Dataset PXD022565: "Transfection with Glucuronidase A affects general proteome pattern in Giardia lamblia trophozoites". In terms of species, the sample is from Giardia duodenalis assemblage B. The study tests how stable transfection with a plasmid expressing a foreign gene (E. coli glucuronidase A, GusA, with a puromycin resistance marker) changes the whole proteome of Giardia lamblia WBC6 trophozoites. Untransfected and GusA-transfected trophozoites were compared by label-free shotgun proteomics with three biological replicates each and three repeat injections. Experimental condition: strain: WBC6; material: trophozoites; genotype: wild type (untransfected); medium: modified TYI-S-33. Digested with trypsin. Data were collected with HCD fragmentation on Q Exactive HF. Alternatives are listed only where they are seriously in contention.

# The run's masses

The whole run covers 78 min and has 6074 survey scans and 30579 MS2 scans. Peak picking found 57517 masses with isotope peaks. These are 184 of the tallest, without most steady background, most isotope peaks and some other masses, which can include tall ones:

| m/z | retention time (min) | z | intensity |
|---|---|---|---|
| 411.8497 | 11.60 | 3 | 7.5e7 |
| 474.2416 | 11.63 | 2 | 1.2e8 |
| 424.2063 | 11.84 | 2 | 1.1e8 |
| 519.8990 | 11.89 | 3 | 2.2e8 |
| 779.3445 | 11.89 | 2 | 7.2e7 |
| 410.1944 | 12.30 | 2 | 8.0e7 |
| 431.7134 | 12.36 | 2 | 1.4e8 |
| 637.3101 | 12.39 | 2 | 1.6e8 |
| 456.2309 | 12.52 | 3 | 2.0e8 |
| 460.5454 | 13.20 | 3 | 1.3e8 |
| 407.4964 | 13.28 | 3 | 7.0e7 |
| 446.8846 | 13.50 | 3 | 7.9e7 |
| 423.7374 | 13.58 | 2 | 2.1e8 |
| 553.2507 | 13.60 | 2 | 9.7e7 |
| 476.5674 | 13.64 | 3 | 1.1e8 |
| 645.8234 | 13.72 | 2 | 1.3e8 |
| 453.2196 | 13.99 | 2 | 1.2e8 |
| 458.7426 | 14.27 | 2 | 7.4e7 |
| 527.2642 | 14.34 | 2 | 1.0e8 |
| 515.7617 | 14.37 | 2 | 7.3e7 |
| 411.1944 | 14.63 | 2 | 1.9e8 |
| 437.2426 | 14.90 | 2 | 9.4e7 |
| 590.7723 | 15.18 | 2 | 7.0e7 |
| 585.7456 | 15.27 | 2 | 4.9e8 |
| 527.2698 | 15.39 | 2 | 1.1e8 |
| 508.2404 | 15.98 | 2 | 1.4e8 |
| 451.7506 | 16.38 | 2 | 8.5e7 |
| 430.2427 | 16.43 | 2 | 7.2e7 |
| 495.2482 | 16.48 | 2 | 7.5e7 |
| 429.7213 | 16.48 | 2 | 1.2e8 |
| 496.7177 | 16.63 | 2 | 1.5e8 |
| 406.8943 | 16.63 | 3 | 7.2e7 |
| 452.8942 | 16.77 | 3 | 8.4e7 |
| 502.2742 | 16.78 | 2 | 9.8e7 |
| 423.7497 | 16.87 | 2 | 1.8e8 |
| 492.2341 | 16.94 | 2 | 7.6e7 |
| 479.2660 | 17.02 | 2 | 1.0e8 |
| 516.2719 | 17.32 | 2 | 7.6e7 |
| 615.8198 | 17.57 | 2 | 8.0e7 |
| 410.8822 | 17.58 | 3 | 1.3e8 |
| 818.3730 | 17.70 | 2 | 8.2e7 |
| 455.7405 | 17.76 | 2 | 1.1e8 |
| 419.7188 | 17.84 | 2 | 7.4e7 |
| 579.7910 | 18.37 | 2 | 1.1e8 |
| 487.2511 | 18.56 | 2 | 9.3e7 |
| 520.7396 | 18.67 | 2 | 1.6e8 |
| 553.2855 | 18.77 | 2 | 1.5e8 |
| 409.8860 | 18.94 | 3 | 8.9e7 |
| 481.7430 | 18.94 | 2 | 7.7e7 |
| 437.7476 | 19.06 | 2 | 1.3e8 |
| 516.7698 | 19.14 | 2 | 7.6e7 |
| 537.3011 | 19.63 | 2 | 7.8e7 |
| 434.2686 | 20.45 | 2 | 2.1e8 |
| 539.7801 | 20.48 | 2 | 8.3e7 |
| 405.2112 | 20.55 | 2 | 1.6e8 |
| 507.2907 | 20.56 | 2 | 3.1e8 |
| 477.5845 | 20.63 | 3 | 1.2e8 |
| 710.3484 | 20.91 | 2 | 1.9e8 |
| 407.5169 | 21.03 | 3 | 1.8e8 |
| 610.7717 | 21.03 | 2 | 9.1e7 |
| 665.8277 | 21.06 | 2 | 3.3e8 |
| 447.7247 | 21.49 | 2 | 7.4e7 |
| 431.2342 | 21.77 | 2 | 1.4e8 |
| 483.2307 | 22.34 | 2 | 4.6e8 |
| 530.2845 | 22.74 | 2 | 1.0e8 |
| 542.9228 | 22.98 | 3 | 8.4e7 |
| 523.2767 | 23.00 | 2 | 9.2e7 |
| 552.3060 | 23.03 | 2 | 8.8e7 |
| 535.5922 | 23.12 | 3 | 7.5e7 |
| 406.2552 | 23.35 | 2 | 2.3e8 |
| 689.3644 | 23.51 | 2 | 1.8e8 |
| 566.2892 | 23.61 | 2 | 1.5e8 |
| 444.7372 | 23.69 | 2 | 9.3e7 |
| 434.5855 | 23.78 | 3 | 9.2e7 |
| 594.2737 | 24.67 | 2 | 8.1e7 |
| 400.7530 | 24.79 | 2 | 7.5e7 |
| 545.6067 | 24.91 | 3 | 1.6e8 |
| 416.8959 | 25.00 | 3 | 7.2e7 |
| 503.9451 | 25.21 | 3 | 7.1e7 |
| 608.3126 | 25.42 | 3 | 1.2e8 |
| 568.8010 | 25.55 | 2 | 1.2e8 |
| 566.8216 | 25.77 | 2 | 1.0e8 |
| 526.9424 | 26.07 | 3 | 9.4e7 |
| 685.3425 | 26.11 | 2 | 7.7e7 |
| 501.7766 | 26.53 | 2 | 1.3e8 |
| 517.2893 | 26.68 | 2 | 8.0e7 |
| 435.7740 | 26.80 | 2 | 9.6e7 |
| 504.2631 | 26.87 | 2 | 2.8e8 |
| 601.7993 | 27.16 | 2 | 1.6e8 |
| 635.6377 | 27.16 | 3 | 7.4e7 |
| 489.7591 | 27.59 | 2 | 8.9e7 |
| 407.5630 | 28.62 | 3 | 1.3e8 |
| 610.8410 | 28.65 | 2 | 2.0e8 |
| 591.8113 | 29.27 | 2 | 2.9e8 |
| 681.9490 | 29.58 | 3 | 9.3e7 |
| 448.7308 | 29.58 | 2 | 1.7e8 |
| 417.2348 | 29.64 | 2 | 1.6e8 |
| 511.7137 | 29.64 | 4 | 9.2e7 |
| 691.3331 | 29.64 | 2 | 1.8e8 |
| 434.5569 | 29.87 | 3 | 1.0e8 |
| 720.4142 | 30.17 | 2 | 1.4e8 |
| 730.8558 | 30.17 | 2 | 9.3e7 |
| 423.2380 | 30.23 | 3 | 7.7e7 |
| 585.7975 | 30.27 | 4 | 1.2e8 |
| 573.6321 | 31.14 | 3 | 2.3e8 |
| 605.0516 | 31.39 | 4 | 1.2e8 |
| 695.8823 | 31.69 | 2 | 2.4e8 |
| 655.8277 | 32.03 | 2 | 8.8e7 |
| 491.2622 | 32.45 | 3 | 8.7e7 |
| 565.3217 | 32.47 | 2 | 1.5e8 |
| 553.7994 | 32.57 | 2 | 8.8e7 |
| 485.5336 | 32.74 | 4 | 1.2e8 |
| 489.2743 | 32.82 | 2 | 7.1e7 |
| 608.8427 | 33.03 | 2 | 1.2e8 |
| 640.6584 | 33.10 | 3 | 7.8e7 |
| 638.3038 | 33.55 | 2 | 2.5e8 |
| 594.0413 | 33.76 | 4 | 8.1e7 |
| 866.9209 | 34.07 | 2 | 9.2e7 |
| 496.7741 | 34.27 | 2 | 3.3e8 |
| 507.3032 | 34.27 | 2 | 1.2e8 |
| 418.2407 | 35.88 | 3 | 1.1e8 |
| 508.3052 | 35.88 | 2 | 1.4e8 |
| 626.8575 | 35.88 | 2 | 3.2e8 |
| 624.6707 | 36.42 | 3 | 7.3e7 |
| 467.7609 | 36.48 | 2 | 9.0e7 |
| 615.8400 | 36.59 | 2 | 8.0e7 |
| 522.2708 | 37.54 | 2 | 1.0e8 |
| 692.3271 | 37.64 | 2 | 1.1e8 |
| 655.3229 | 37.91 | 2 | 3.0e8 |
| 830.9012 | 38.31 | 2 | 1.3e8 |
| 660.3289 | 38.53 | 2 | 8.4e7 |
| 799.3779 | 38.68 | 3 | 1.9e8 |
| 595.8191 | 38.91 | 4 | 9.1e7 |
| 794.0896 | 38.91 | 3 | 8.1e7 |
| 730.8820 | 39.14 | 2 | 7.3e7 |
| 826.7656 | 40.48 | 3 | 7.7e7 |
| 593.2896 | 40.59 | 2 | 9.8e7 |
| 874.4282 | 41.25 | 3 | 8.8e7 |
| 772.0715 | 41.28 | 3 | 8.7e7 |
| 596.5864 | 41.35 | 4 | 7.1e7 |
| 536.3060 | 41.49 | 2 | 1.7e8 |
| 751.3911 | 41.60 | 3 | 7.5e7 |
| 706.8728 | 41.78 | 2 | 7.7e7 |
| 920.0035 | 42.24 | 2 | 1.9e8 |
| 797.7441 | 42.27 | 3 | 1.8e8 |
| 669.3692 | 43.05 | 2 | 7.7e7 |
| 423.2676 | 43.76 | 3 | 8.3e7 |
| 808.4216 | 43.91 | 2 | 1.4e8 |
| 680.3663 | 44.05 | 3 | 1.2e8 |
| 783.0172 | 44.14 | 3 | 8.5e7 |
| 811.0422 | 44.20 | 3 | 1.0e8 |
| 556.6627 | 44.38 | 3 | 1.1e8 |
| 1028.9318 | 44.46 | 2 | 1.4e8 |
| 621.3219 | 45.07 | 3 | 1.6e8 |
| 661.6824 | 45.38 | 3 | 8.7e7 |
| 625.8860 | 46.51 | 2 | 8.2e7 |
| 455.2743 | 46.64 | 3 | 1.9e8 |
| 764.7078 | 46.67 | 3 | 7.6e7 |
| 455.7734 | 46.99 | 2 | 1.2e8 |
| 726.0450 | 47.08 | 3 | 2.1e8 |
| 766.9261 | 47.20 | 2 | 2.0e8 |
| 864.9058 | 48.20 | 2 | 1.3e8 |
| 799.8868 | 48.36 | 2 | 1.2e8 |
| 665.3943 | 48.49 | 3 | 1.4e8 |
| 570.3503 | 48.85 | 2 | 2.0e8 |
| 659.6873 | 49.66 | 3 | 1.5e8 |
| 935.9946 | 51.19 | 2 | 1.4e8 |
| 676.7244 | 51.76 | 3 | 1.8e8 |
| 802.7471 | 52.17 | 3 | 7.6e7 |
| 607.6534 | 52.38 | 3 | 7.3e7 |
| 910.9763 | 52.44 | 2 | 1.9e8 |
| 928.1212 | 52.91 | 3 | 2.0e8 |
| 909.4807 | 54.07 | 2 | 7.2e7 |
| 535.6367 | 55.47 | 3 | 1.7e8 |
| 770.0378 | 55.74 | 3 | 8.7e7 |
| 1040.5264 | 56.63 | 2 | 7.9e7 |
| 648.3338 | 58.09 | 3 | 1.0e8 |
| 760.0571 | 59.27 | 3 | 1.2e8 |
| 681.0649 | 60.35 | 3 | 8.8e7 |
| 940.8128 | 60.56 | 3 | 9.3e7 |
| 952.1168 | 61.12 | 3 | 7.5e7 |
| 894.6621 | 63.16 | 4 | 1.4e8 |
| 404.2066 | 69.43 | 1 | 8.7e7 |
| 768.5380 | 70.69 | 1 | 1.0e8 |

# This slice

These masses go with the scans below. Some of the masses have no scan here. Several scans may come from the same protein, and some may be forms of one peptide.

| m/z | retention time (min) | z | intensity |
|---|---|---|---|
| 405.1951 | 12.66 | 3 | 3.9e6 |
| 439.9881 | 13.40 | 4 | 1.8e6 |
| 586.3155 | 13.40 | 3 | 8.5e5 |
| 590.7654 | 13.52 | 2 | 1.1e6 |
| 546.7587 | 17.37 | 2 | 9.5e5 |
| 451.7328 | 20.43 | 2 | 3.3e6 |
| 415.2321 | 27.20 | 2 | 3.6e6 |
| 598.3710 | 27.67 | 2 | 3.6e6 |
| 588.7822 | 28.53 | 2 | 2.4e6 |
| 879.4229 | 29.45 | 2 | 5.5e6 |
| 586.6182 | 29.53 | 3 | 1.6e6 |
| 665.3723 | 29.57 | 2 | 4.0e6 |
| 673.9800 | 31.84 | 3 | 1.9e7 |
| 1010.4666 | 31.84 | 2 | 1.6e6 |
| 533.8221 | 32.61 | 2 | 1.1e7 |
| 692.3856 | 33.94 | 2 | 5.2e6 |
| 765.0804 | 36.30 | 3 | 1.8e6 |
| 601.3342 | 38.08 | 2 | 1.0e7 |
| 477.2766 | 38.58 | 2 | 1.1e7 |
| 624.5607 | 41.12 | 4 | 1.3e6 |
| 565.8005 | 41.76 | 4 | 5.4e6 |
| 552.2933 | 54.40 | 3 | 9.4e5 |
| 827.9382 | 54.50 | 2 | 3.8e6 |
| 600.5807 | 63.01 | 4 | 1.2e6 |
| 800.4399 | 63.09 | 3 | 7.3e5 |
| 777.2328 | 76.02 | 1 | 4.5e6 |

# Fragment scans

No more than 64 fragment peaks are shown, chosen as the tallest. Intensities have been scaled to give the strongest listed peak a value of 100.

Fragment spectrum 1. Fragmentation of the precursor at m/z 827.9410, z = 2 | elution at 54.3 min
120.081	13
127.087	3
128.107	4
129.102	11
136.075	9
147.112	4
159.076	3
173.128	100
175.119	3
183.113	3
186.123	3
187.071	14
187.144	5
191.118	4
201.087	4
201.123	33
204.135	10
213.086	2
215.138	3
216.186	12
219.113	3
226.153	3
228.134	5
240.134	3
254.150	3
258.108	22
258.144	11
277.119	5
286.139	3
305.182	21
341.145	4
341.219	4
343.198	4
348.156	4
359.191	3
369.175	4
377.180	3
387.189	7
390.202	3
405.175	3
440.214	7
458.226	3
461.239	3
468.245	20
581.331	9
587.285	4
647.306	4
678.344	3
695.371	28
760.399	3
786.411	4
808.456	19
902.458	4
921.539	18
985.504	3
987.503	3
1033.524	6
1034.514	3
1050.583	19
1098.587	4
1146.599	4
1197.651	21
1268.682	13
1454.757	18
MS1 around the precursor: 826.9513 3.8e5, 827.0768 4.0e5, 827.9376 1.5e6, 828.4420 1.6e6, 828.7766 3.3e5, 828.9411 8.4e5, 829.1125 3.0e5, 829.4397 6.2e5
Fragment annotation: 120.081: F immonium | 129.102: y1-H2O | 136.075: Y immonium | 147.112: y1 | 159.076: internal TG | 173.128: a2 | 183.113: b2-H2O | 186.123: y2-H2O | 187.071: internal GE | 191.118: internal AF-CO | 201.087: internal EA | 201.123: b2 | 204.135: y2 | 219.113: internal AF | 228.134: internal IN | 240.134: b3-H2O | 258.108: internal GEA | 258.144: b3 | 277.119: internal FE | 286.139: internal VGE | 305.182: y3 | 341.219: internal LIN | 348.156: internal EAF | 359.191: a4 | 369.175: b4-H2O | 387.189: b4 | 390.202: internal FEL | 405.175: internal GEAF | 440.214: b5-H2O | 458.226: b5 | 461.239: internal AFEL | 468.245: y4 | 581.331: y5 | 587.285: b6-H2O | 678.344: y6-NH3 | 695.371: y6 | 808.456: y7 | 921.539: y8 | 1050.583: y9 | 1197.651: y10 | 1268.682: y11 | 1454.757: y13
Sequences that fit:
1) TVGEAFELINLYTGK, very high, 99%

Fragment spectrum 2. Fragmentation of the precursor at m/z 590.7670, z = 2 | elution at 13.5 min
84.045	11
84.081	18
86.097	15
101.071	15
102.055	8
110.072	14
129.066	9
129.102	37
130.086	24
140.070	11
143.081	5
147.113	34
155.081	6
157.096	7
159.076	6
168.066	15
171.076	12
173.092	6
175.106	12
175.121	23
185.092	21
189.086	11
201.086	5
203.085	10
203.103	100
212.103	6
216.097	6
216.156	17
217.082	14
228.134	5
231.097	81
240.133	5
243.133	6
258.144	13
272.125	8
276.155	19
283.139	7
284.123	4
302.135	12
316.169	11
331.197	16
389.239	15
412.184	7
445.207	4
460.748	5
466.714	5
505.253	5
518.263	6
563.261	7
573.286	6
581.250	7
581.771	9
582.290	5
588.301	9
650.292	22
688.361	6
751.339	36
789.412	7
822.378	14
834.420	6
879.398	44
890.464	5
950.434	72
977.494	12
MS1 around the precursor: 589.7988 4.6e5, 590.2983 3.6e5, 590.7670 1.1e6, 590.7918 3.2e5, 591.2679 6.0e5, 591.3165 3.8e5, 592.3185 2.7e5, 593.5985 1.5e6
Fragment annotation: 84.045: E-H2O immonium | 101.071: internal AG-CO | 102.055: E immonium | 129.066: internal AG | 155.081: internal AT-H2O | 171.076: internal TS-H2O | 173.092: internal AT | 175.121: y1 | 189.086: internal TS | 201.086: internal EA | 203.103: a2 | 231.097: b2 | 284.123: b3-H2O | 302.135: b3 | 412.184: b5-H2O | 466.714: y9-H2O^2 | 563.261: y4 | 650.292: y5 | 751.339: y6 | 822.378: y7 | 879.398: y8 | 950.434: y9
Sequences that fit:
1) TEAGATSC(+57.02)VER, very high, 99%

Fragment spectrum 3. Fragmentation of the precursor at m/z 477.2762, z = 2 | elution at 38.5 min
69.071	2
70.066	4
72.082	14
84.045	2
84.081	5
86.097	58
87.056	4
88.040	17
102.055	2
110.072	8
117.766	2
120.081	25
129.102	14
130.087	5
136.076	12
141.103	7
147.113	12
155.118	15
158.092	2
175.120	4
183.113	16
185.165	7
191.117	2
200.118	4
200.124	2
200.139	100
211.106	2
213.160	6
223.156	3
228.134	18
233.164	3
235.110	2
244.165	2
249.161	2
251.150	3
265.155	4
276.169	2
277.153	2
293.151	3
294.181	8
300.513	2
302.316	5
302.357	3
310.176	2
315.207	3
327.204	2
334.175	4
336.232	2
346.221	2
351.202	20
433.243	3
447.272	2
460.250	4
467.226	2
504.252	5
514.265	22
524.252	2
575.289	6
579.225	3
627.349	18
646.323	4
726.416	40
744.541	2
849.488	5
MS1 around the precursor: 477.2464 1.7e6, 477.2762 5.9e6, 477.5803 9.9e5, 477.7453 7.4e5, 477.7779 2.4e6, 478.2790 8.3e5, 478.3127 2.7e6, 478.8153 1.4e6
Fragment annotation: 72.082: V immonium | 84.081: K-NH3 immonium | 86.097: L/I immonium | 87.056: a1 | 120.081: F immonium | 129.102: y1-H2O | 130.087: y1-NH3 | 136.076: Y immonium | 147.113: y1 | 185.165: internal IV-CO | 200.139: a2 | 211.106: b2-NH3 | 213.160: internal IV | 228.134: b2 | 276.169: y2-H2O | 277.153: y2-NH3 | 294.181: y2 | 310.176: b3-NH3 | 327.204: b3 | 334.175: y3-NH3 | 351.202: y3 | 433.243: internal VLYG | 514.265: y4 | 627.349: y5 | 726.416: y6
Sequences that fit:
1) NIVLYGFK, very high, 99%

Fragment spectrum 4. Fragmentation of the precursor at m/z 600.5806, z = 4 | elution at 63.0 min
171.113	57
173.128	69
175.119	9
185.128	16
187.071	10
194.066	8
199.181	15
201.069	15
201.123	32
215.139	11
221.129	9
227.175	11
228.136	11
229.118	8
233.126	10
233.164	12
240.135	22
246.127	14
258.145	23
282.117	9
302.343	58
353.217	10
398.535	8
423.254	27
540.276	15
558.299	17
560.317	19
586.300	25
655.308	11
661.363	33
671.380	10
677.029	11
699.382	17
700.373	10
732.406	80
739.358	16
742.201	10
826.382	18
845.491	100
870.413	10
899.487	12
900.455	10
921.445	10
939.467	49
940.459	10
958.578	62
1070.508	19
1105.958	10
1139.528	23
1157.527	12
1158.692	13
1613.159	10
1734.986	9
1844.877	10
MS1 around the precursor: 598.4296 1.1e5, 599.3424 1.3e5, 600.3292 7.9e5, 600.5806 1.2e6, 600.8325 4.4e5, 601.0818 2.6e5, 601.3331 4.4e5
Fragment annotation: 171.113: b2 | 173.128: internal LS-CO | 185.128: internal LA | 199.181: internal LI-CO | 201.123: internal LS | 221.129: y5^3 | 227.175: internal LI | 228.136: internal GGL | 240.135: b3-H2O | 258.145: b3 | 282.117: internal GHS | 353.217: b4-H2O | 423.254: y3 | 560.317: y4 | 661.363: y5 | 732.406: y6 | 845.491: y7 | 921.445: b10-H2O | 939.467: b10 | 958.578: y8 | 1158.692: y10
Sequences that fit:
1) GLSIVGHSMGGLMSLILATHYLK as its M+1 isotope, high, 90%

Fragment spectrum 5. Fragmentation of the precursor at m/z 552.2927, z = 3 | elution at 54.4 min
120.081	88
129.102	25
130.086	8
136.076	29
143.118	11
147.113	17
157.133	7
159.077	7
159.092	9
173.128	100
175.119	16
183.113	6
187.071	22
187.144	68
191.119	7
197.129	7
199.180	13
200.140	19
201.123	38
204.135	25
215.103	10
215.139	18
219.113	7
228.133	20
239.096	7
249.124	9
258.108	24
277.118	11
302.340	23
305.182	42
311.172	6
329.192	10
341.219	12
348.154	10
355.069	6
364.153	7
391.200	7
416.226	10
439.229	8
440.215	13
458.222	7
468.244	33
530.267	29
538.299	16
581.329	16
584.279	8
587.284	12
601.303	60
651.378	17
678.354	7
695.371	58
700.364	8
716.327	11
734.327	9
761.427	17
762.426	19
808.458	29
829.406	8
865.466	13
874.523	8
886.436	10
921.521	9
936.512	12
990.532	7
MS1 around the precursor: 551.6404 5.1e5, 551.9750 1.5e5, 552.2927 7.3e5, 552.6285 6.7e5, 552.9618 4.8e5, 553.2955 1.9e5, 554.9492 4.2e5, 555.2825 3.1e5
The same neutral mass as scan 1, at another charge and at about the same time. Shared peaks include scan 1's b5, y1, y2, y3, y4, y5, y6 and y7.
Fragment annotation: 120.081: F immonium | 129.102: y1-H2O | 130.086: y1-NH3 | 136.076: Y immonium | 147.113: y1 | 159.077: internal TG | 173.128: a2 | 183.113: b2-H2O | 187.071: internal GE | 191.119: internal AF-CO | 200.140: internal IN-CO | 201.123: b2 | 204.135: y2 | 219.113: internal AF | 228.133: internal IN | 249.124: internal FE-CO | 258.108: internal GEA | 277.118: internal FE | 305.182: y3 | 341.219: internal LIN | 348.154: internal EAF | 391.200: internal NLY | 440.215: b5-H2O | 458.222: b5 | 468.244: y4 | 581.329: y5 | 587.284: b6-H2O | 678.354: y6-NH3 | 695.371: y6 | 716.327: b7-H2O | 734.327: b7 | 808.458: y7 | 829.406: b8-H2O
Sequences that fit:
1) TVGEAFELINLYTGK, very high, 99%

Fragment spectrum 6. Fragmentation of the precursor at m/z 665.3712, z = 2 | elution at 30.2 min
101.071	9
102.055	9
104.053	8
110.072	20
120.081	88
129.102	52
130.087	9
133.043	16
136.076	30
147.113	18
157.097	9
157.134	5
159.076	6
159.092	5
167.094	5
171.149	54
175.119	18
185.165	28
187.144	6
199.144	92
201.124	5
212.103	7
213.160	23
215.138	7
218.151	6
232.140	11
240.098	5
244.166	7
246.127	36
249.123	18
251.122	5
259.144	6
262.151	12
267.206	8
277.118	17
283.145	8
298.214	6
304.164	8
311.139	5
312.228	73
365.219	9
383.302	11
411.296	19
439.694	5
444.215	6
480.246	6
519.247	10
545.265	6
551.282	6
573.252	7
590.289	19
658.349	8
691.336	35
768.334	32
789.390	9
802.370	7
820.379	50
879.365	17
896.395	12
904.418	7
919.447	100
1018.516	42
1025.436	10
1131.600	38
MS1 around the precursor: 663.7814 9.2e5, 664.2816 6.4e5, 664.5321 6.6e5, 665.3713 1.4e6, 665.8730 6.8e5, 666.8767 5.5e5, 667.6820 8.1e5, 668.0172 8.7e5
Fragment annotation: 101.071: Q immonium | 102.055: E immonium | 171.149: a2 | 175.119: y1 | 185.165: internal VL-CO | 199.144: b2 | 213.160: internal VL | 262.151: y2 | 312.228: b3 | 383.302: a4 | 411.296: b4 | 519.247: y4 | 590.289: y5 | 691.336: y6 | 802.370: y7-H2O | 820.379: y7 | 919.447: y8 | 1018.516: y9 | 1131.600: y10
Sequences that fit:
1) VVLVVETAQESR, very high, 99%

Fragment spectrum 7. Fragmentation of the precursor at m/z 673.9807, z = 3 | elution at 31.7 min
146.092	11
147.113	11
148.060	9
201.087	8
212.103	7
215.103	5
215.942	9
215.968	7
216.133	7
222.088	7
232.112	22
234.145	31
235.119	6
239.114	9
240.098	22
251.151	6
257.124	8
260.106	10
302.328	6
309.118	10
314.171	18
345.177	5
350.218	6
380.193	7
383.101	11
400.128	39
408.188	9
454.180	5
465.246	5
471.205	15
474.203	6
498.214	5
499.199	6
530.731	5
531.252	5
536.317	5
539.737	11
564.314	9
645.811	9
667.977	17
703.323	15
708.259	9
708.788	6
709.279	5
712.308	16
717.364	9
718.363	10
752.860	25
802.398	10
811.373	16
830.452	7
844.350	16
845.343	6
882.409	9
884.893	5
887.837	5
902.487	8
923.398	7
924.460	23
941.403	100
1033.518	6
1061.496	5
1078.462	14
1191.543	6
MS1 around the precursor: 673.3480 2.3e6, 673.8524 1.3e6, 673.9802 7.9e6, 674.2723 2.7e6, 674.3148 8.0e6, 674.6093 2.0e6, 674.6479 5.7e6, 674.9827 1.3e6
Fragment annotation: 147.113: y1 | 215.103: internal VD | 216.133: y2-H2O | 232.112: internal C(+57.02)V-CO | 234.145: y2 | 235.119: internal HP | 239.114: b2-H2O | 240.098: b2-NH3 | 251.151: internal LH | 257.124: b2 | 260.106: internal C(+57.02)V | 314.171: internal VVD | 345.177: y3-H2O | 350.218: internal VLH | 400.128: b3-NH3 | 465.246: internal DVLH | 471.205: y8^2 | 474.203: internal C(+57.02)VVD | 498.214: b4-H2O | 499.199: b4-NH3 | 530.731: y9-H2O^2 | 539.737: y9^2 | 645.811: y11^2 | 667.977: precursor-H2O^3 | 703.323: y12^2 | 712.308: b6-H2O | 752.860: y13^2 | 802.398: y14^2 | 811.373: b7-H2O | 844.350: y7 | 882.409: y15^2 | 884.893: b15-H2O^2 | 923.398: y8-H2O | 924.460: b8-H2O | 941.403: y8 | 1078.462: y9 | 1191.543: y10
Sequences that fit:
1) QQC(+57.02)VVDVLHPGC(+57.02)TYESK, very high, 99%

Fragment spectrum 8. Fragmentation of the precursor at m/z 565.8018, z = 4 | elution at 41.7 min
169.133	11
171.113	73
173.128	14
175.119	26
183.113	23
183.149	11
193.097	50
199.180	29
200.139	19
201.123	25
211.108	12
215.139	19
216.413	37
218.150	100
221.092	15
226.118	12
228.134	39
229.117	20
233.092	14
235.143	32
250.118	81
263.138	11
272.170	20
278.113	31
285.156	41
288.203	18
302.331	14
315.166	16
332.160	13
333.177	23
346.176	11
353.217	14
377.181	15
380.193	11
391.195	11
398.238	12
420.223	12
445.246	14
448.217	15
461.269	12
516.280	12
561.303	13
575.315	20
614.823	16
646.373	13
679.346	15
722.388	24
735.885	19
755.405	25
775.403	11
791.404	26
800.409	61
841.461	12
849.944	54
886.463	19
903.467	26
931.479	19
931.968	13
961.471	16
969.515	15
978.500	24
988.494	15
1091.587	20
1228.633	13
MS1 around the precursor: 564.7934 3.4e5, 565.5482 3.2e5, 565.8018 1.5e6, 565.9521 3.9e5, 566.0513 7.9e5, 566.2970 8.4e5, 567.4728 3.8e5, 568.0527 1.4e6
Fragment annotation: 171.113: b2 | 200.139: y2-H2O | 201.123: y2-NH3 | 211.108: internal VE-H2O | 218.150: y2 | 228.134: internal LN | 229.117: internal VE | 235.143: internal YV-CO | 250.118: internal NY-CO | 263.138: internal YV | 278.113: internal NY | 285.156: internal GLN | 315.166: y3-H2O | 333.177: y3 | 377.181: internal NYV | 380.193: internal IEH | 391.195: internal LNY | 398.238: b4 | 448.217: internal GLNY | 461.269: y4 | 561.303: b5 | 575.315: y5 | 614.823: y10^2 | 679.346: y11^2 | 722.388: y6 | 735.885: y12^2 | 791.404: y13-H2O^2 | 800.409: y13^2 | 849.944: y14^2 | 931.479: y15^2 | 961.471: y8-NH3 | 978.500: y8 | 988.494: y16^2 | 1091.587: y9 | 1228.633: y10
Sequences that fit:
1) LGLNYVEIEHLQQFNKDAK as its M+1 isotope, very high, 99%

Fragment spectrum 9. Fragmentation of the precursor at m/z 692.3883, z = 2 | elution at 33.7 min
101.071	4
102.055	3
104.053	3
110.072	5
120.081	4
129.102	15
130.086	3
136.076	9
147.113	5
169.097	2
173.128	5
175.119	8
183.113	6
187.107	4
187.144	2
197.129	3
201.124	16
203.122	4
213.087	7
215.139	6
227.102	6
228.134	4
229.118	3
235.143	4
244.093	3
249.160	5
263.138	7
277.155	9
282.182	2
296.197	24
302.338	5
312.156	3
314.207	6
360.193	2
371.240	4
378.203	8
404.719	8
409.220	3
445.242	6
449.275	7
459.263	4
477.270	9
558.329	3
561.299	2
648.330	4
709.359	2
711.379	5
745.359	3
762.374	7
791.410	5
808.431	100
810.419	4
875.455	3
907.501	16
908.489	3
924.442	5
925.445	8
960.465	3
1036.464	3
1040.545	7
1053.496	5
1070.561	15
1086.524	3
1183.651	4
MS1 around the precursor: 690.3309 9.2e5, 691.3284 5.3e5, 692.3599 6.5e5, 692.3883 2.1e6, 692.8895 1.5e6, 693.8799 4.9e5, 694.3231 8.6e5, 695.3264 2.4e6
Fragment annotation: 102.055: E immonium | 136.076: Y immonium | 173.128: a2 | 175.119: y1 | 183.113: b2-H2O | 187.144: internal TI-CO | 197.129: internal VP | 201.124: b2 | 215.139: internal TI | 227.102: internal EP | 235.143: internal YV-CO | 244.093: internal NE | 249.160: internal IY-CO | 263.138: internal YV | 277.155: internal IY | 296.197: b3-H2O | 314.207: b3 | 360.193: internal YVP | 371.240: y3 | 378.203: internal TIY | 404.719: y7^2 | 449.275: a4 | 459.263: b4-H2O | 477.270: b4 | 558.329: b5-H2O | 711.379: y6 | 791.410: y7-NH3 | 808.431: y7 | 907.501: y8 | 1070.561: y9 | 1183.651: y10
Sequences that fit:
1) VTIYVPPNEPVR, very high, 99%
Probable second peptide in the scan: LKESEEQLEILNSTTPSR (3+, m/z 692.03): 561.299: y5 | 648.330: y6 | 762.374: y7 | 875.455: y8 | 1086.524: b9

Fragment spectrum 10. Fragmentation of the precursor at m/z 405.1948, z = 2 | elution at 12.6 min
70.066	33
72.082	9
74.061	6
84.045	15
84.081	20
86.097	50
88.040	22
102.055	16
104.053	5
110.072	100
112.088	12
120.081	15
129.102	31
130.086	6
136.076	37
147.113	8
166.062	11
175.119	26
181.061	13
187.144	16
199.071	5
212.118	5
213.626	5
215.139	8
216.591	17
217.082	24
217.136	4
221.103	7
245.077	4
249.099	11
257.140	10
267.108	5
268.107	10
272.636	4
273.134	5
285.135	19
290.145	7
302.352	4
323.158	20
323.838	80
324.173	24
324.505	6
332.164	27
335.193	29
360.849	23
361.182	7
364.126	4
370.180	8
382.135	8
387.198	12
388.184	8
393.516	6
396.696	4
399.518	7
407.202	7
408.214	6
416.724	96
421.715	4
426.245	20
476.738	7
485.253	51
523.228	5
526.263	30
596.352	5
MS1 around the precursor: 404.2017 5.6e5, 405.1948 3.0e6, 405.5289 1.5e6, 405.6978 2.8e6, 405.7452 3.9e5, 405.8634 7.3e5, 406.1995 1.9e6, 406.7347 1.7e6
Fragment annotation: nothing assigned
Sequences that fit: none found

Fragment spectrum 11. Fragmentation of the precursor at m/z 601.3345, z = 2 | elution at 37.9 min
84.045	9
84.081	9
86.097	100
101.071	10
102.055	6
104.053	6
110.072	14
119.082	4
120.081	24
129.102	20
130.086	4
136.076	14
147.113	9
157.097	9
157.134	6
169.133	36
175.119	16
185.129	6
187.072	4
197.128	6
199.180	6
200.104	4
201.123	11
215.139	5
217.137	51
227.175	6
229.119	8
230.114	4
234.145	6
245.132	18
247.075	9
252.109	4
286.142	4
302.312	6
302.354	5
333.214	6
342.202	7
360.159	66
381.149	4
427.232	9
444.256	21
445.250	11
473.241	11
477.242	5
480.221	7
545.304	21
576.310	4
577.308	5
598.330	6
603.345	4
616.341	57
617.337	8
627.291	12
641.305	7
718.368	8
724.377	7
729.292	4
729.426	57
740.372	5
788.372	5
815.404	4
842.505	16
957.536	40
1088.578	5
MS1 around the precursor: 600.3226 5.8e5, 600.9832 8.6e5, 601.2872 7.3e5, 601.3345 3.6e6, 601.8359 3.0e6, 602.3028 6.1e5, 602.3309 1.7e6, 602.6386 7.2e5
Fragment annotation: 86.097: L/I immonium | 104.053: M immonium | 157.134: internal LA-CO | 175.119: y1 | 185.129: internal LA | 199.180: internal IL-CO | 201.123: internal DI-CO | 217.137: a2 | 227.175: internal IL | 229.119: internal DI | 245.132: b2 | 247.075: internal MD | 342.202: internal DIL | 360.159: b3 | 427.232: y4-NH3 | 444.256: y4 | 445.250: a4 | 473.241: b4 | 545.304: y5 | 598.330: y6-H2O | 616.341: y6 | 729.426: y7 | 842.505: y8 | 957.536: y9 | 1088.578: y10
Sequences that fit:
1) IMDILATPATR, very high, 99%

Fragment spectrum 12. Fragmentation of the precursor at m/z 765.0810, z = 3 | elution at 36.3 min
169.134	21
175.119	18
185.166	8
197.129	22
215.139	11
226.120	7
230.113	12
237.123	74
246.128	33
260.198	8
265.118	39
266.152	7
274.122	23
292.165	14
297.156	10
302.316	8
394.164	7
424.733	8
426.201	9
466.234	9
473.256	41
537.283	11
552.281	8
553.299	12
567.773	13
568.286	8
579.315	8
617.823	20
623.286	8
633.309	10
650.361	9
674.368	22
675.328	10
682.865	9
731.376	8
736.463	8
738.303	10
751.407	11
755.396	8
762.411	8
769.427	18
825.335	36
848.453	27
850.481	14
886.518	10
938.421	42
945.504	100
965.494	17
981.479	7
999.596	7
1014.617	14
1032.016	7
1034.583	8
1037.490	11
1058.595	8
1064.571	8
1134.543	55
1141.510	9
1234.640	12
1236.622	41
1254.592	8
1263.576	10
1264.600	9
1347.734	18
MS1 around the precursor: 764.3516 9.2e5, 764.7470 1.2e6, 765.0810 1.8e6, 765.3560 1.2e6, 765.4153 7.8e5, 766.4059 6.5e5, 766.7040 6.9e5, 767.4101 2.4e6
Fragment annotation: 266.152: internal PPA | 297.156: internal GAAP | 424.733: y8^2 | 466.234: internal PPAAE | 473.256: y9^2 | 553.299: b12^2 | 579.315: internal PPAAEL | 617.823: b13^2 | 674.368: b14^2 | 751.407: y7 | 762.411: y15^2 | 769.427: b8 | 848.453: y8 | 945.504: y9 | 981.479: y20-NH3^2 | 1034.583: b11 | 1058.595: y10 | 1064.571: b22-H2O^2 | 1234.640: b13 | 1347.734: b14
Sequences that fit:
1) KKGAAPSEPPAAELPPSVAAFEK as its M+1 isotope, high, 90%

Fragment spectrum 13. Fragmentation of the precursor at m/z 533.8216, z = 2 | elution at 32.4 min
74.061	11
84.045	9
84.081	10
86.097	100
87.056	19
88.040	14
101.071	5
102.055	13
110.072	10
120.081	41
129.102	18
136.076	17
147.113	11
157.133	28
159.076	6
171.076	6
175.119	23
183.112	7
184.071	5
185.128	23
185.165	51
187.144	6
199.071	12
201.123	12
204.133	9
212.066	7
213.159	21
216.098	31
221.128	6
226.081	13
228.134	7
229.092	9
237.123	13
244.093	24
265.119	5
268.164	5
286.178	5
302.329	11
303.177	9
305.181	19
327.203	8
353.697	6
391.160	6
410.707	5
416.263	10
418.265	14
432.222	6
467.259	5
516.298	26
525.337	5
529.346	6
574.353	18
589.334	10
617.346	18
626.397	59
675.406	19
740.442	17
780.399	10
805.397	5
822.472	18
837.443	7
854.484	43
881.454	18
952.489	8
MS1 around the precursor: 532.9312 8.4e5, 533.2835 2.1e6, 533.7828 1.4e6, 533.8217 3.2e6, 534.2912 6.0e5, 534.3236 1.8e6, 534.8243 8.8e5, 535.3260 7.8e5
Fragment annotation: 84.045: Q-NH3 immonium | 86.097: L/I immonium | 87.056: N immonium | 101.071: Q immonium | 175.119: y1 | 185.165: a2 | 213.159: b2 | 303.177: y2 | 327.203: b3 | 416.263: y3 | 529.346: y4 | 626.397: y5 | 740.442: y6 | 854.484: y7
Sequences that fit:
1) VLNNPLLQR, very high, 99%
Probable second peptide in the scan: NEFTGVLTGK (2+, m/z 533.28): 147.113: y1 | 204.133: y2 | 244.093: b2 | 305.181: y3 | 391.160: b3 | 418.265: y4 | 574.353: y6 | 675.406: y7 | 822.472: y8

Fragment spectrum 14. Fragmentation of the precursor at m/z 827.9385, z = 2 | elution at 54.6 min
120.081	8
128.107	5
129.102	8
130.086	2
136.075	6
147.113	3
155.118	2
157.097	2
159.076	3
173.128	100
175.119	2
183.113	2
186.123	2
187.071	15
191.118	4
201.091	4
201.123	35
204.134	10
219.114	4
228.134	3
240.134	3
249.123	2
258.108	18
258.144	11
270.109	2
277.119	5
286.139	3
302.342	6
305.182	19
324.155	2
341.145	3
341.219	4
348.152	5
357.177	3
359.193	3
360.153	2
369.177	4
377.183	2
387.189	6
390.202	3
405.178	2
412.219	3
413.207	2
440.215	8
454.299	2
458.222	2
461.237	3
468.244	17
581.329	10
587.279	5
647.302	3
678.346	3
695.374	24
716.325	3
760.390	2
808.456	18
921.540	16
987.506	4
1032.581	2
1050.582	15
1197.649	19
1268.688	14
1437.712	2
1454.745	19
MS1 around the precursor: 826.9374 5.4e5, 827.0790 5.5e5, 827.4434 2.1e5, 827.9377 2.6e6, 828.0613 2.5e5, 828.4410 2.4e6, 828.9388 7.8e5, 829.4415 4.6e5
Same precursor as scan 1 and at about the same time. Shared peaks include scan 1's y5, y6, y7, y8, y9, y10, y11 and y13.
Fragment annotation: 120.081: F immonium | 129.102: y1-H2O | 130.086: y1-NH3 | 136.075: Y immonium | 147.113: y1 | 157.097: internal VG | 159.076: internal TG | 173.128: a2 | 183.113: b2-H2O | 186.123: y2-H2O | 187.071: internal GE | 191.118: internal AF-CO | 201.123: b2 | 204.134: y2 | 219.114: internal AF | 228.134: internal IN | 240.134: b3-H2O | 249.123: internal FE-CO | 258.108: internal GEA | 258.144: b3 | 277.119: internal FE | 286.139: internal VGE | 305.182: y3 | 341.219: internal LIN | 348.152: internal EAF | 357.177: internal VGEA | 359.193: a4 | 369.177: b4-H2O | 387.189: b4 | 390.202: internal FEL | 405.178: internal GEAF | 440.215: b5-H2O | 454.299: internal LINL | 458.222: b5 | 461.237: internal AFEL | 468.244: y4 | 581.329: y5 | 587.279: b6-H2O | 678.346: y6-NH3 | 695.374: y6 | 716.325: b7-H2O | 808.456: y7 | 921.540: y8 | 1050.582: y9 | 1197.649: y10 | 1268.688: y11 | 1437.712: y13-NH3 | 1454.745: y13
Sequences that fit:
1) TVGEAFELINLYTGK, very high, 99%

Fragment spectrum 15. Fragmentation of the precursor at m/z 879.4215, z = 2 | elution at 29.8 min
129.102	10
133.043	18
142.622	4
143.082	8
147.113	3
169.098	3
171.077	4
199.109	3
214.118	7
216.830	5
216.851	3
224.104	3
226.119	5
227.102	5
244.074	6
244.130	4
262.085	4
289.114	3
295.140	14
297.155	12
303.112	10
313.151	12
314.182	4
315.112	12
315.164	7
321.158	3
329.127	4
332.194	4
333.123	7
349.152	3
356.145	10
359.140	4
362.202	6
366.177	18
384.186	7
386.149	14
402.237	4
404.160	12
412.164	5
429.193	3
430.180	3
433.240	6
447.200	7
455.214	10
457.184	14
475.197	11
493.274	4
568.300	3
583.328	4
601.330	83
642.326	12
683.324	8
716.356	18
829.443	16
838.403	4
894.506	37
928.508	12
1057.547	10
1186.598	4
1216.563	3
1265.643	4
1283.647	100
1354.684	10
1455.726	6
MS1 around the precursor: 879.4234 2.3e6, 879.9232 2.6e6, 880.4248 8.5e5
Fragment annotation: 129.102: y1-H2O | 133.043: C(cam) immonium | 143.082: b2 | 147.113: y1 | 169.098: internal AP | 199.109: internal PE-CO | 227.102: internal PE | 244.074: internal C(+57.02)T-H2O | 262.085: internal C(+57.02)T | 297.155: internal PAAG | 303.112: b3 | 315.112: internal AC(+57.02)T-H2O | 333.123: internal AC(+57.02)T | 356.145: internal PEE | 362.202: y4 | 384.186: internal PAAGS | 386.149: b4-H2O | 404.160: b4 | 433.240: y5 | 447.200: a5 | 455.214: internal PEEV | 457.184: b5-H2O | 475.197: b5 | 568.300: internal PEEVI | 601.330: y7 | 642.326: y13^2 | 683.324: internal PEEVID | 716.356: y8 | 829.443: y9 | 928.508: y10 | 1057.547: y11 | 1186.598: y12 | 1265.643: y13-H2O | 1283.647: y13 | 1354.684: y14 | 1455.726: y15
Sequences that fit:
1) AAC(+57.02)TAPEEVIDPAAGSAK, very high, 99%

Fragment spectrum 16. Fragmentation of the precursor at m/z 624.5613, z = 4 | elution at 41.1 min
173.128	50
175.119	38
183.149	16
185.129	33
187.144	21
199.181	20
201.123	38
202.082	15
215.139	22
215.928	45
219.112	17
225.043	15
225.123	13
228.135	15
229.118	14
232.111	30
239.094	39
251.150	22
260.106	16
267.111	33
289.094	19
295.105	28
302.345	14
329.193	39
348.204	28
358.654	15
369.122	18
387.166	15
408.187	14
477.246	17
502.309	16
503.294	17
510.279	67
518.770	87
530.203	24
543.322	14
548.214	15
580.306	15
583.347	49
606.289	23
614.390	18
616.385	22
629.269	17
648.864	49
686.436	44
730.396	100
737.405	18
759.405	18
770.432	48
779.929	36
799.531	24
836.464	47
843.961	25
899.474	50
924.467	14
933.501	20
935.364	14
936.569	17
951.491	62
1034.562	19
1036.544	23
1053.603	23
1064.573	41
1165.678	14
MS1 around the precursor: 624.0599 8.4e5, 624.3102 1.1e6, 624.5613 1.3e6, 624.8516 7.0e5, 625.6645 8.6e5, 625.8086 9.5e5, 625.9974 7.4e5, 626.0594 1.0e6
Fragment annotation: 228.135: internal GAV | 232.111: a2 | 260.106: b2 | 289.094: internal C(+57.02)GA | 502.309: y4 | 530.203: b5-H2O | 548.214: b5 | 583.347: y11^2 | 629.269: b6-H2O | 648.864: y12^2 | 686.436: y6 | 730.396: y13^2 | 779.929: y14^2 | 843.961: y16^2 | 935.364: b9 | 936.569: y8 | 1165.678: y11
Sequences that fit:
1) C(+57.02)VNSSVC(+57.02)GAVYMSAAHIALAQRK as its M+2 isotope, high, 90%

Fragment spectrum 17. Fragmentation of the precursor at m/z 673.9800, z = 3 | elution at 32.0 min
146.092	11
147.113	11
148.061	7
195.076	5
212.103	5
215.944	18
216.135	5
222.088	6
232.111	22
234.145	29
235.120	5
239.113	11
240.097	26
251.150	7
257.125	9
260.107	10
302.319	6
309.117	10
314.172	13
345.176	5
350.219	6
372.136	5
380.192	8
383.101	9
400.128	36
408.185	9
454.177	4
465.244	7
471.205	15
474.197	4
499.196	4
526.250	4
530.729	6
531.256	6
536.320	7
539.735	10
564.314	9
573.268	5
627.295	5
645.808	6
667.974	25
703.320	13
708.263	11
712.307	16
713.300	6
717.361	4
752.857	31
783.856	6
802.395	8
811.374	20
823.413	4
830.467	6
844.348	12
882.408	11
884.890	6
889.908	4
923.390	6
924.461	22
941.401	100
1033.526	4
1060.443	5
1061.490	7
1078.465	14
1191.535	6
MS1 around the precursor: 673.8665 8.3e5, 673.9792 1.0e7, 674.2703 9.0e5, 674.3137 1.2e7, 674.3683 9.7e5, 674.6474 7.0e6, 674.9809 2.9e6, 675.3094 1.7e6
Same precursor as scan 7 and at about the same time. Shared peaks include scan 7's y9, y9^2, y10, y11^2, y12^2, y13^2, y14^2 and y15^2.
Fragment annotation: 147.113: y1 | 216.135: y2-H2O | 232.111: internal C(+57.02)V-CO | 234.145: y2 | 235.120: internal HP | 239.113: b2-H2O | 240.097: b2-NH3 | 251.150: internal LH | 257.125: b2 | 260.107: internal C(+57.02)V | 314.172: internal VVD | 345.176: y3-H2O | 350.219: internal VLH | 400.128: b3-NH3 | 465.244: internal DVLH | 471.205: y8^2 | 499.196: b4-NH3 | 526.250: y4 | 530.729: y9-H2O^2 | 531.256: b9-H2O^2 | 539.735: y9^2 | 627.295: y5 | 645.808: y11^2 | 667.974: precursor-H2O^3 | 703.320: y12^2 | 708.263: internal PGC(+57.02)TYE | 712.307: b6-H2O | 713.300: b6-NH3 | 752.857: y13^2 | 802.395: y14^2 | 811.374: b7-H2O | 844.348: y7 | 882.408: y15^2 | 884.890: b15-H2O^2 | 923.390: y8-H2O | 924.461: b8-H2O | 941.401: y8 | 1060.443: y9-H2O | 1078.465: y9 | 1191.535: y10
Sequences that fit:
1) QQC(+57.02)VVDVLHPGC(+57.02)TYESK, very high, 99%

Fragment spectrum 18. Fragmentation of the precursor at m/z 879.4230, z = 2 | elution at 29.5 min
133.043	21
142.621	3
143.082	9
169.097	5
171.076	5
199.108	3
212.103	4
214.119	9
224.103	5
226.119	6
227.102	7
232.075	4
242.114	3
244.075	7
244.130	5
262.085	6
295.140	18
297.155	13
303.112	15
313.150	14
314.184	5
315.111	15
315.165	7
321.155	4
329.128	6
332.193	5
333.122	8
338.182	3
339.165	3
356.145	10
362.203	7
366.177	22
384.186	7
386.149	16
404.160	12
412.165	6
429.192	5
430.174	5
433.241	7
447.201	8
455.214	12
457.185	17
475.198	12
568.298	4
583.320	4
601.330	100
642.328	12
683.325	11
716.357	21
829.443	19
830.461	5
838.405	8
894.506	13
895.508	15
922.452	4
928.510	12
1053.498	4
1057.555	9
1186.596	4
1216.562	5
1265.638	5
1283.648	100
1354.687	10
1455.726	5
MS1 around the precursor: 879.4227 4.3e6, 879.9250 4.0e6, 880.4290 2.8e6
The same precursor as scan 15 and at about the same time. The peaks in common include that scan's y9, y10, y11, y12, y13, y13^2, y14 and y15.
Fragment annotation: 133.043: C(cam) immonium | 143.082: b2 | 169.097: internal AP | 199.108: internal PE-CO | 227.102: internal PE | 232.075: internal AC(+57.02) | 244.075: internal C(+57.02)T-H2O | 262.085: internal C(+57.02)T | 297.155: internal PAAG | 303.112: b3 | 315.111: internal AC(+57.02)T-H2O | 333.122: internal AC(+57.02)T | 356.145: internal PEE | 362.203: y4 | 384.186: internal PAAGS | 386.149: b4-H2O | 404.160: b4 | 430.174: internal C(+57.02)TAP | 433.241: y5 | 447.201: a5 | 455.214: internal PEEV | 457.185: b5-H2O | 475.198: b5 | 568.298: internal PEEVI | 583.320: y7-H2O | 601.330: y7 | 642.328: y13^2 | 683.325: internal PEEVID | 716.357: y8 | 829.443: y9 | 928.510: y10 | 1057.555: y11 | 1186.596: y12 | 1265.638: y13-H2O | 1283.648: y13 | 1354.687: y14 | 1455.726: y15
Sequences that fit:
1) AAC(+57.02)TAPEEVIDPAAGSAK, very high, 99%

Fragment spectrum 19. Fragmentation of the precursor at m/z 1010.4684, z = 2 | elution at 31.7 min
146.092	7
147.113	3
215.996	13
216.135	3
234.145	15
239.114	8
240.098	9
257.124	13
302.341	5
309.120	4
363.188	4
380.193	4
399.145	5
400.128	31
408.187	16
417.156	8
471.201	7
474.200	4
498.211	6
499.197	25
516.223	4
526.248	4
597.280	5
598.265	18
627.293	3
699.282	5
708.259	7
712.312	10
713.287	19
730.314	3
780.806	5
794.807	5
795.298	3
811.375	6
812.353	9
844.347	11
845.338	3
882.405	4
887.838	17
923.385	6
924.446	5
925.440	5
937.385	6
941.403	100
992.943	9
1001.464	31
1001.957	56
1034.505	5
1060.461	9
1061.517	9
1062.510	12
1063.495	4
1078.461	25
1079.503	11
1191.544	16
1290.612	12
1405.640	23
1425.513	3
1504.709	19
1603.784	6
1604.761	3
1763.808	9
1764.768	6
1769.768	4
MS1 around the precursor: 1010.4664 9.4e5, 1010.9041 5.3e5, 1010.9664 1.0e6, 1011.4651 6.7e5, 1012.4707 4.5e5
Same neutral mass as scan 7, in a different charge state and at about the same time. Recurring here: scan 7's y1, y2, y7, y8, y8^2, y9, y10 and y15^2.
Fragment annotation: 147.113: y1 | 216.135: y2-H2O | 234.145: y2 | 239.114: b2-H2O | 240.098: b2-NH3 | 257.124: b2 | 363.188: y3 | 399.145: b3-H2O | 400.128: b3-NH3 | 417.156: b3 | 471.201: y8^2 | 474.200: internal C(+57.02)VVD | 498.211: b4-H2O | 499.197: b4-NH3 | 516.223: b4 | 526.248: y4 | 597.280: b5-H2O | 598.265: b5-NH3 | 627.293: y5 | 712.312: b6-H2O | 713.287: b6-NH3 | 730.314: b6 | 811.375: b7-H2O | 812.353: b7-NH3 | 844.347: y7 | 882.405: y15^2 | 923.385: y8-H2O | 925.440: b8-NH3 | 941.403: y8 | 1001.464: precursor-H2O^2 | 1001.957: precursor-NH3^2 | 1060.461: y9-H2O | 1061.517: b9-H2O | 1062.510: b9-NH3 | 1078.461: y9 | 1191.544: y10 | 1290.612: y11 | 1405.640: y12 | 1504.709: y13 | 1603.784: y14 | 1763.808: y15 | 1769.768: b15-NH3
Sequences that fit:
1) QQC(+57.02)VVDVLHPGC(+57.02)TYESK, very high, 99%

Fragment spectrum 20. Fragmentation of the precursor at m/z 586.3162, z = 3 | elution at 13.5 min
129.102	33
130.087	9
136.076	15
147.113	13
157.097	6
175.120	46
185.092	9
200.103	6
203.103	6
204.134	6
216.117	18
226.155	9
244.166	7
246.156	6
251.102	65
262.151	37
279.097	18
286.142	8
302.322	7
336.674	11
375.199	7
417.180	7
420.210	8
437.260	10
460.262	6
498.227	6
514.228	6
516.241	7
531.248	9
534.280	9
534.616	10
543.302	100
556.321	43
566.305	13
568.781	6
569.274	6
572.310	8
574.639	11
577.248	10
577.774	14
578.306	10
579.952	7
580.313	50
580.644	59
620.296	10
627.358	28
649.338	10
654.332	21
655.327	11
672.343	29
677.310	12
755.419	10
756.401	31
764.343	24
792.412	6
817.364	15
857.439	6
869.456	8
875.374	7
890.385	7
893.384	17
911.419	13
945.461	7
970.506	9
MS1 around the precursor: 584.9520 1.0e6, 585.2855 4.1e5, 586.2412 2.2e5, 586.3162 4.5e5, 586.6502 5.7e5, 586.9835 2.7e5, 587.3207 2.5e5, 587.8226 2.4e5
Fragment annotation: 129.102: a2 | 157.097: b2 | 175.120: y1 | 336.674: y5^2 | 437.260: b8^2 | 460.262: y3 | 498.227: internal PDRE | 543.302: b10^2 | 580.313: precursor-H2O^3 | 580.644: precursor-NH3^3 | 649.338: b12^2 | 654.332: y5-H2O | 672.343: y5 | 792.412: y13-NH3^2
Sequences that fit:
1) VGGRHPLRPDPDRER, high, 90%
Probable second peptide in the scan: TTTNQAPAGGVR (2+, m/z 586.81): 203.103: b2 | 556.321: y6 | 627.358: y7 | 755.419: y8 | 869.456: y9 | 970.506: y10

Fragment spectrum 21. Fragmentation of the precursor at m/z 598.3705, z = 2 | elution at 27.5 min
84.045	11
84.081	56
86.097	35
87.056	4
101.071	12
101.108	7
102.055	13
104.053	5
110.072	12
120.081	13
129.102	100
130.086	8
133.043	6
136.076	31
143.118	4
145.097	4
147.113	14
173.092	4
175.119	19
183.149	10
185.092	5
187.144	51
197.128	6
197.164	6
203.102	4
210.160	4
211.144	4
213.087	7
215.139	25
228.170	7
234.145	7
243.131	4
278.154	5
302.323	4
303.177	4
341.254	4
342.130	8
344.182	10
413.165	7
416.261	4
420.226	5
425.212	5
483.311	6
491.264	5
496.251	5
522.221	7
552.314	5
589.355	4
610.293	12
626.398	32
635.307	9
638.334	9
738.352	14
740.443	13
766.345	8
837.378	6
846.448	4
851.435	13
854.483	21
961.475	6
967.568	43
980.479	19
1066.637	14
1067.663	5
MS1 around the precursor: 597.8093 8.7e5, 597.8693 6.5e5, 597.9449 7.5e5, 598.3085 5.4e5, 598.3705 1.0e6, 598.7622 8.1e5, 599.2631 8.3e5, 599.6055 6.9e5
Fragment annotation: 84.045: Q-NH3 immonium | 84.081: K-NH3 immonium | 86.097: L/I immonium | 87.056: N immonium | 101.071: Q immonium | 101.108: a1 | 175.119: y1 | 210.160: b2-H2O | 211.144: b2-NH3 | 228.170: b2 | 303.177: y2 | 341.254: b3 | 416.261: y3 | 552.314: b5-NH3 | 589.355: precursor-NH3^2 | 626.398: y5 | 740.443: y6 | 854.483: y7 | 967.568: y8 | 1066.637: y9
Sequences that fit:
1) KVLNNPLLQR as its M+1 isotope, very high, 99%

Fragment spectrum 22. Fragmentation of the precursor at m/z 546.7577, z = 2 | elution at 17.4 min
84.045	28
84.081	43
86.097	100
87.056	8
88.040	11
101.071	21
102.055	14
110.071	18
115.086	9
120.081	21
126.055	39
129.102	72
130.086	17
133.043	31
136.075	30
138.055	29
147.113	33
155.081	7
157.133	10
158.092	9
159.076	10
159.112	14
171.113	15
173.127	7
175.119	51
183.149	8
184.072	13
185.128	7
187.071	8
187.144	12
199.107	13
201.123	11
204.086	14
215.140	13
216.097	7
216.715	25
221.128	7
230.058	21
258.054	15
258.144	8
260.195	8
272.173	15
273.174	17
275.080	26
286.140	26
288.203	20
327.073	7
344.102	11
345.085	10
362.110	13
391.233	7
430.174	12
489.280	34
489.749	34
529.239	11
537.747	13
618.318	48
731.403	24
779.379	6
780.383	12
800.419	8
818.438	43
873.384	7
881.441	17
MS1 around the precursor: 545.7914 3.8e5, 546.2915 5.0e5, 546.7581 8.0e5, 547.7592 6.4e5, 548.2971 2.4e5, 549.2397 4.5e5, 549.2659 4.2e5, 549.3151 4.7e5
Fragment annotation: 84.045: E-H2O immonium | 86.097: L/I immonium | 87.056: N immonium | 101.071: Q immonium | 102.055: E immonium | 133.043: a1 | 158.092: y1-NH3 | 175.119: y1 | 258.054: b2-NH3 | 275.080: b2 | 344.102: b3-H2O | 345.085: b3-NH3 | 362.110: b3 | 489.280: y4 | 537.747: precursor-H2O^2 | 618.318: y5 | 731.403: y6 | 800.419: y7-H2O | 818.438: y7
Sequences that fit:
1) C(+57.02)NSLESQVR, very high, 99%

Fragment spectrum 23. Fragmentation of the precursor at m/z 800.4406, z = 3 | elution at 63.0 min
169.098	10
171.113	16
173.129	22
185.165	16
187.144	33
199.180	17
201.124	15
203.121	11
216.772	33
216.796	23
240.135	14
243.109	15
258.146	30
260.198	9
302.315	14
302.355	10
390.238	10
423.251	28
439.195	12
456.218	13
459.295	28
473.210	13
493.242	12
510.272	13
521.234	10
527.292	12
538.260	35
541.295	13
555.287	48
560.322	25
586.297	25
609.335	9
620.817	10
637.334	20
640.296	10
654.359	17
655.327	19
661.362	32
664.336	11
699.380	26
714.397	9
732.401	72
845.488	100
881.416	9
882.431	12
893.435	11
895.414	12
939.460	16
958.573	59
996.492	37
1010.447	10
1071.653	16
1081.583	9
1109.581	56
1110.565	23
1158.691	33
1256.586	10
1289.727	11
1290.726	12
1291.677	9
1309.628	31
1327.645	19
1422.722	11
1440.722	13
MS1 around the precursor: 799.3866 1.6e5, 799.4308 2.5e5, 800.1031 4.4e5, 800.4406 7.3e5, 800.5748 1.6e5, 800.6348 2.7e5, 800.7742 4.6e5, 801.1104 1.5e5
Fragment annotation: 171.113: b2 | 173.129: internal LS-CO | 201.124: internal LS | 240.135: b3-H2O | 258.146: b3 | 260.198: y2 | 423.251: y7^2 | 555.287: b12^2 | 560.322: y4 | 620.817: b13^2 | 655.327: b14-H2O^2 | 661.362: y5 | 664.336: b14^2 | 714.397: y6-H2O | 732.401: y6 | 845.488: y7 | 939.460: b10 | 958.573: y8 | 996.492: b11 | 1071.653: y9 | 1081.583: a12 | 1109.581: b12 | 1158.691: y10 | 1289.727: y11 | 1290.726: y11 isotope | 1309.628: b14-H2O | 1327.645: b14 | 1422.722: b15-H2O | 1440.722: b15
Sequences that fit:
1) GLSIVGHSMGGLMSLILATHYLK as its M+1 isotope, very high, 99%

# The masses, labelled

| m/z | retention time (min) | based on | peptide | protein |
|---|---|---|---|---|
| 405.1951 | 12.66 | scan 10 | not assigned | - |
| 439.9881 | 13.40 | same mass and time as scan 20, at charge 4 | VGGRHPLRPDPDRER | - |
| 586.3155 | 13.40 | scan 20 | VGGRHPLRPDPDRER | - |
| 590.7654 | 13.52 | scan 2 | TEAGATSC(+57.02)VER | - |
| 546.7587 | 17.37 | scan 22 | C(+57.02)NSLESQVR | - |
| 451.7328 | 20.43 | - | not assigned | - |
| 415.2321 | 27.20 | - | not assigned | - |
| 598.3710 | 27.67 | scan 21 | KVLNNPLLQR as its M+1 isotope | SSU ribosomal protein S24E (A0A132NRV1) |
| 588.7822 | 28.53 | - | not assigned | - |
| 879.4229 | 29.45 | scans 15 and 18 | AAC(+57.02)TAPEEVIDPAAGSAK | - |
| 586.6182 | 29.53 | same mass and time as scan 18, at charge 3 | AAC(+57.02)TAPEEVIDPAAGSAK | - |
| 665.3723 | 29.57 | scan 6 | VVLVVETAQESR | - |
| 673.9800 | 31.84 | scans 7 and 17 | QQC(+57.02)VVDVLHPGC(+57.02)TYESK | SSU ribosomal protein S24E (A0A132NRV1) |
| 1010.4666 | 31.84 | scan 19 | QQC(+57.02)VVDVLHPGC(+57.02)TYESK | SSU ribosomal protein S24E (A0A132NRV1) |
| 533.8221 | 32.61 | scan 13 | VLNNPLLQR | SSU ribosomal protein S24E (A0A132NRV1) |
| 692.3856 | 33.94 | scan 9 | VTIYVPPNEPVR | Chaperone protein dnaJ (A0A132NP44) |
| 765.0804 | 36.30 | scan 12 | KKGAAPSEPPAAELPPSVAAFEK as its M+1 isotope | - |
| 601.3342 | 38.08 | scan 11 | IMDILATPATR | Chaperone protein dnaJ (A0A132NP44) |
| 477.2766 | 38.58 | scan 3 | NIVLYGFK | SSU ribosomal protein S24E (A0A132NRV1) |
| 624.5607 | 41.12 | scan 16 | C(+57.02)VNSSVC(+57.02)GAVYMSAAHIALAQRK as its M+2 isotope | - |
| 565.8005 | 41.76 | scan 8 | LGLNYVEIEHLQQFNKDAK as its M+1 isotope | - |
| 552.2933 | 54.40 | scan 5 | TVGEAFELINLYTGK | - |
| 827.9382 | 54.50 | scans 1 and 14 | TVGEAFELINLYTGK | - |
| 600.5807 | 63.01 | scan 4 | GLSIVGHSMGGLMSLILATHYLK as its M+1 isotope | - |
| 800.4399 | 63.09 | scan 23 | GLSIVGHSMGGLMSLILATHYLK as its M+1 isotope | - |
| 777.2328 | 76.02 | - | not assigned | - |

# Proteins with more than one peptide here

- Scans 3, 7, 13, 17, 19 and 21: 4 peptides of SSU ribosomal protein S24E (QR46_3194, A0A132NRV1). These scans cover residues 34-60 and 78-85 of its 156 residues.
- Scans 9 and 11: 2 peptides of Chaperone protein dnaJ (QR46_4250, A0A132NP44). These scans cover residues 285-296 and 340-350 of its 409 residues.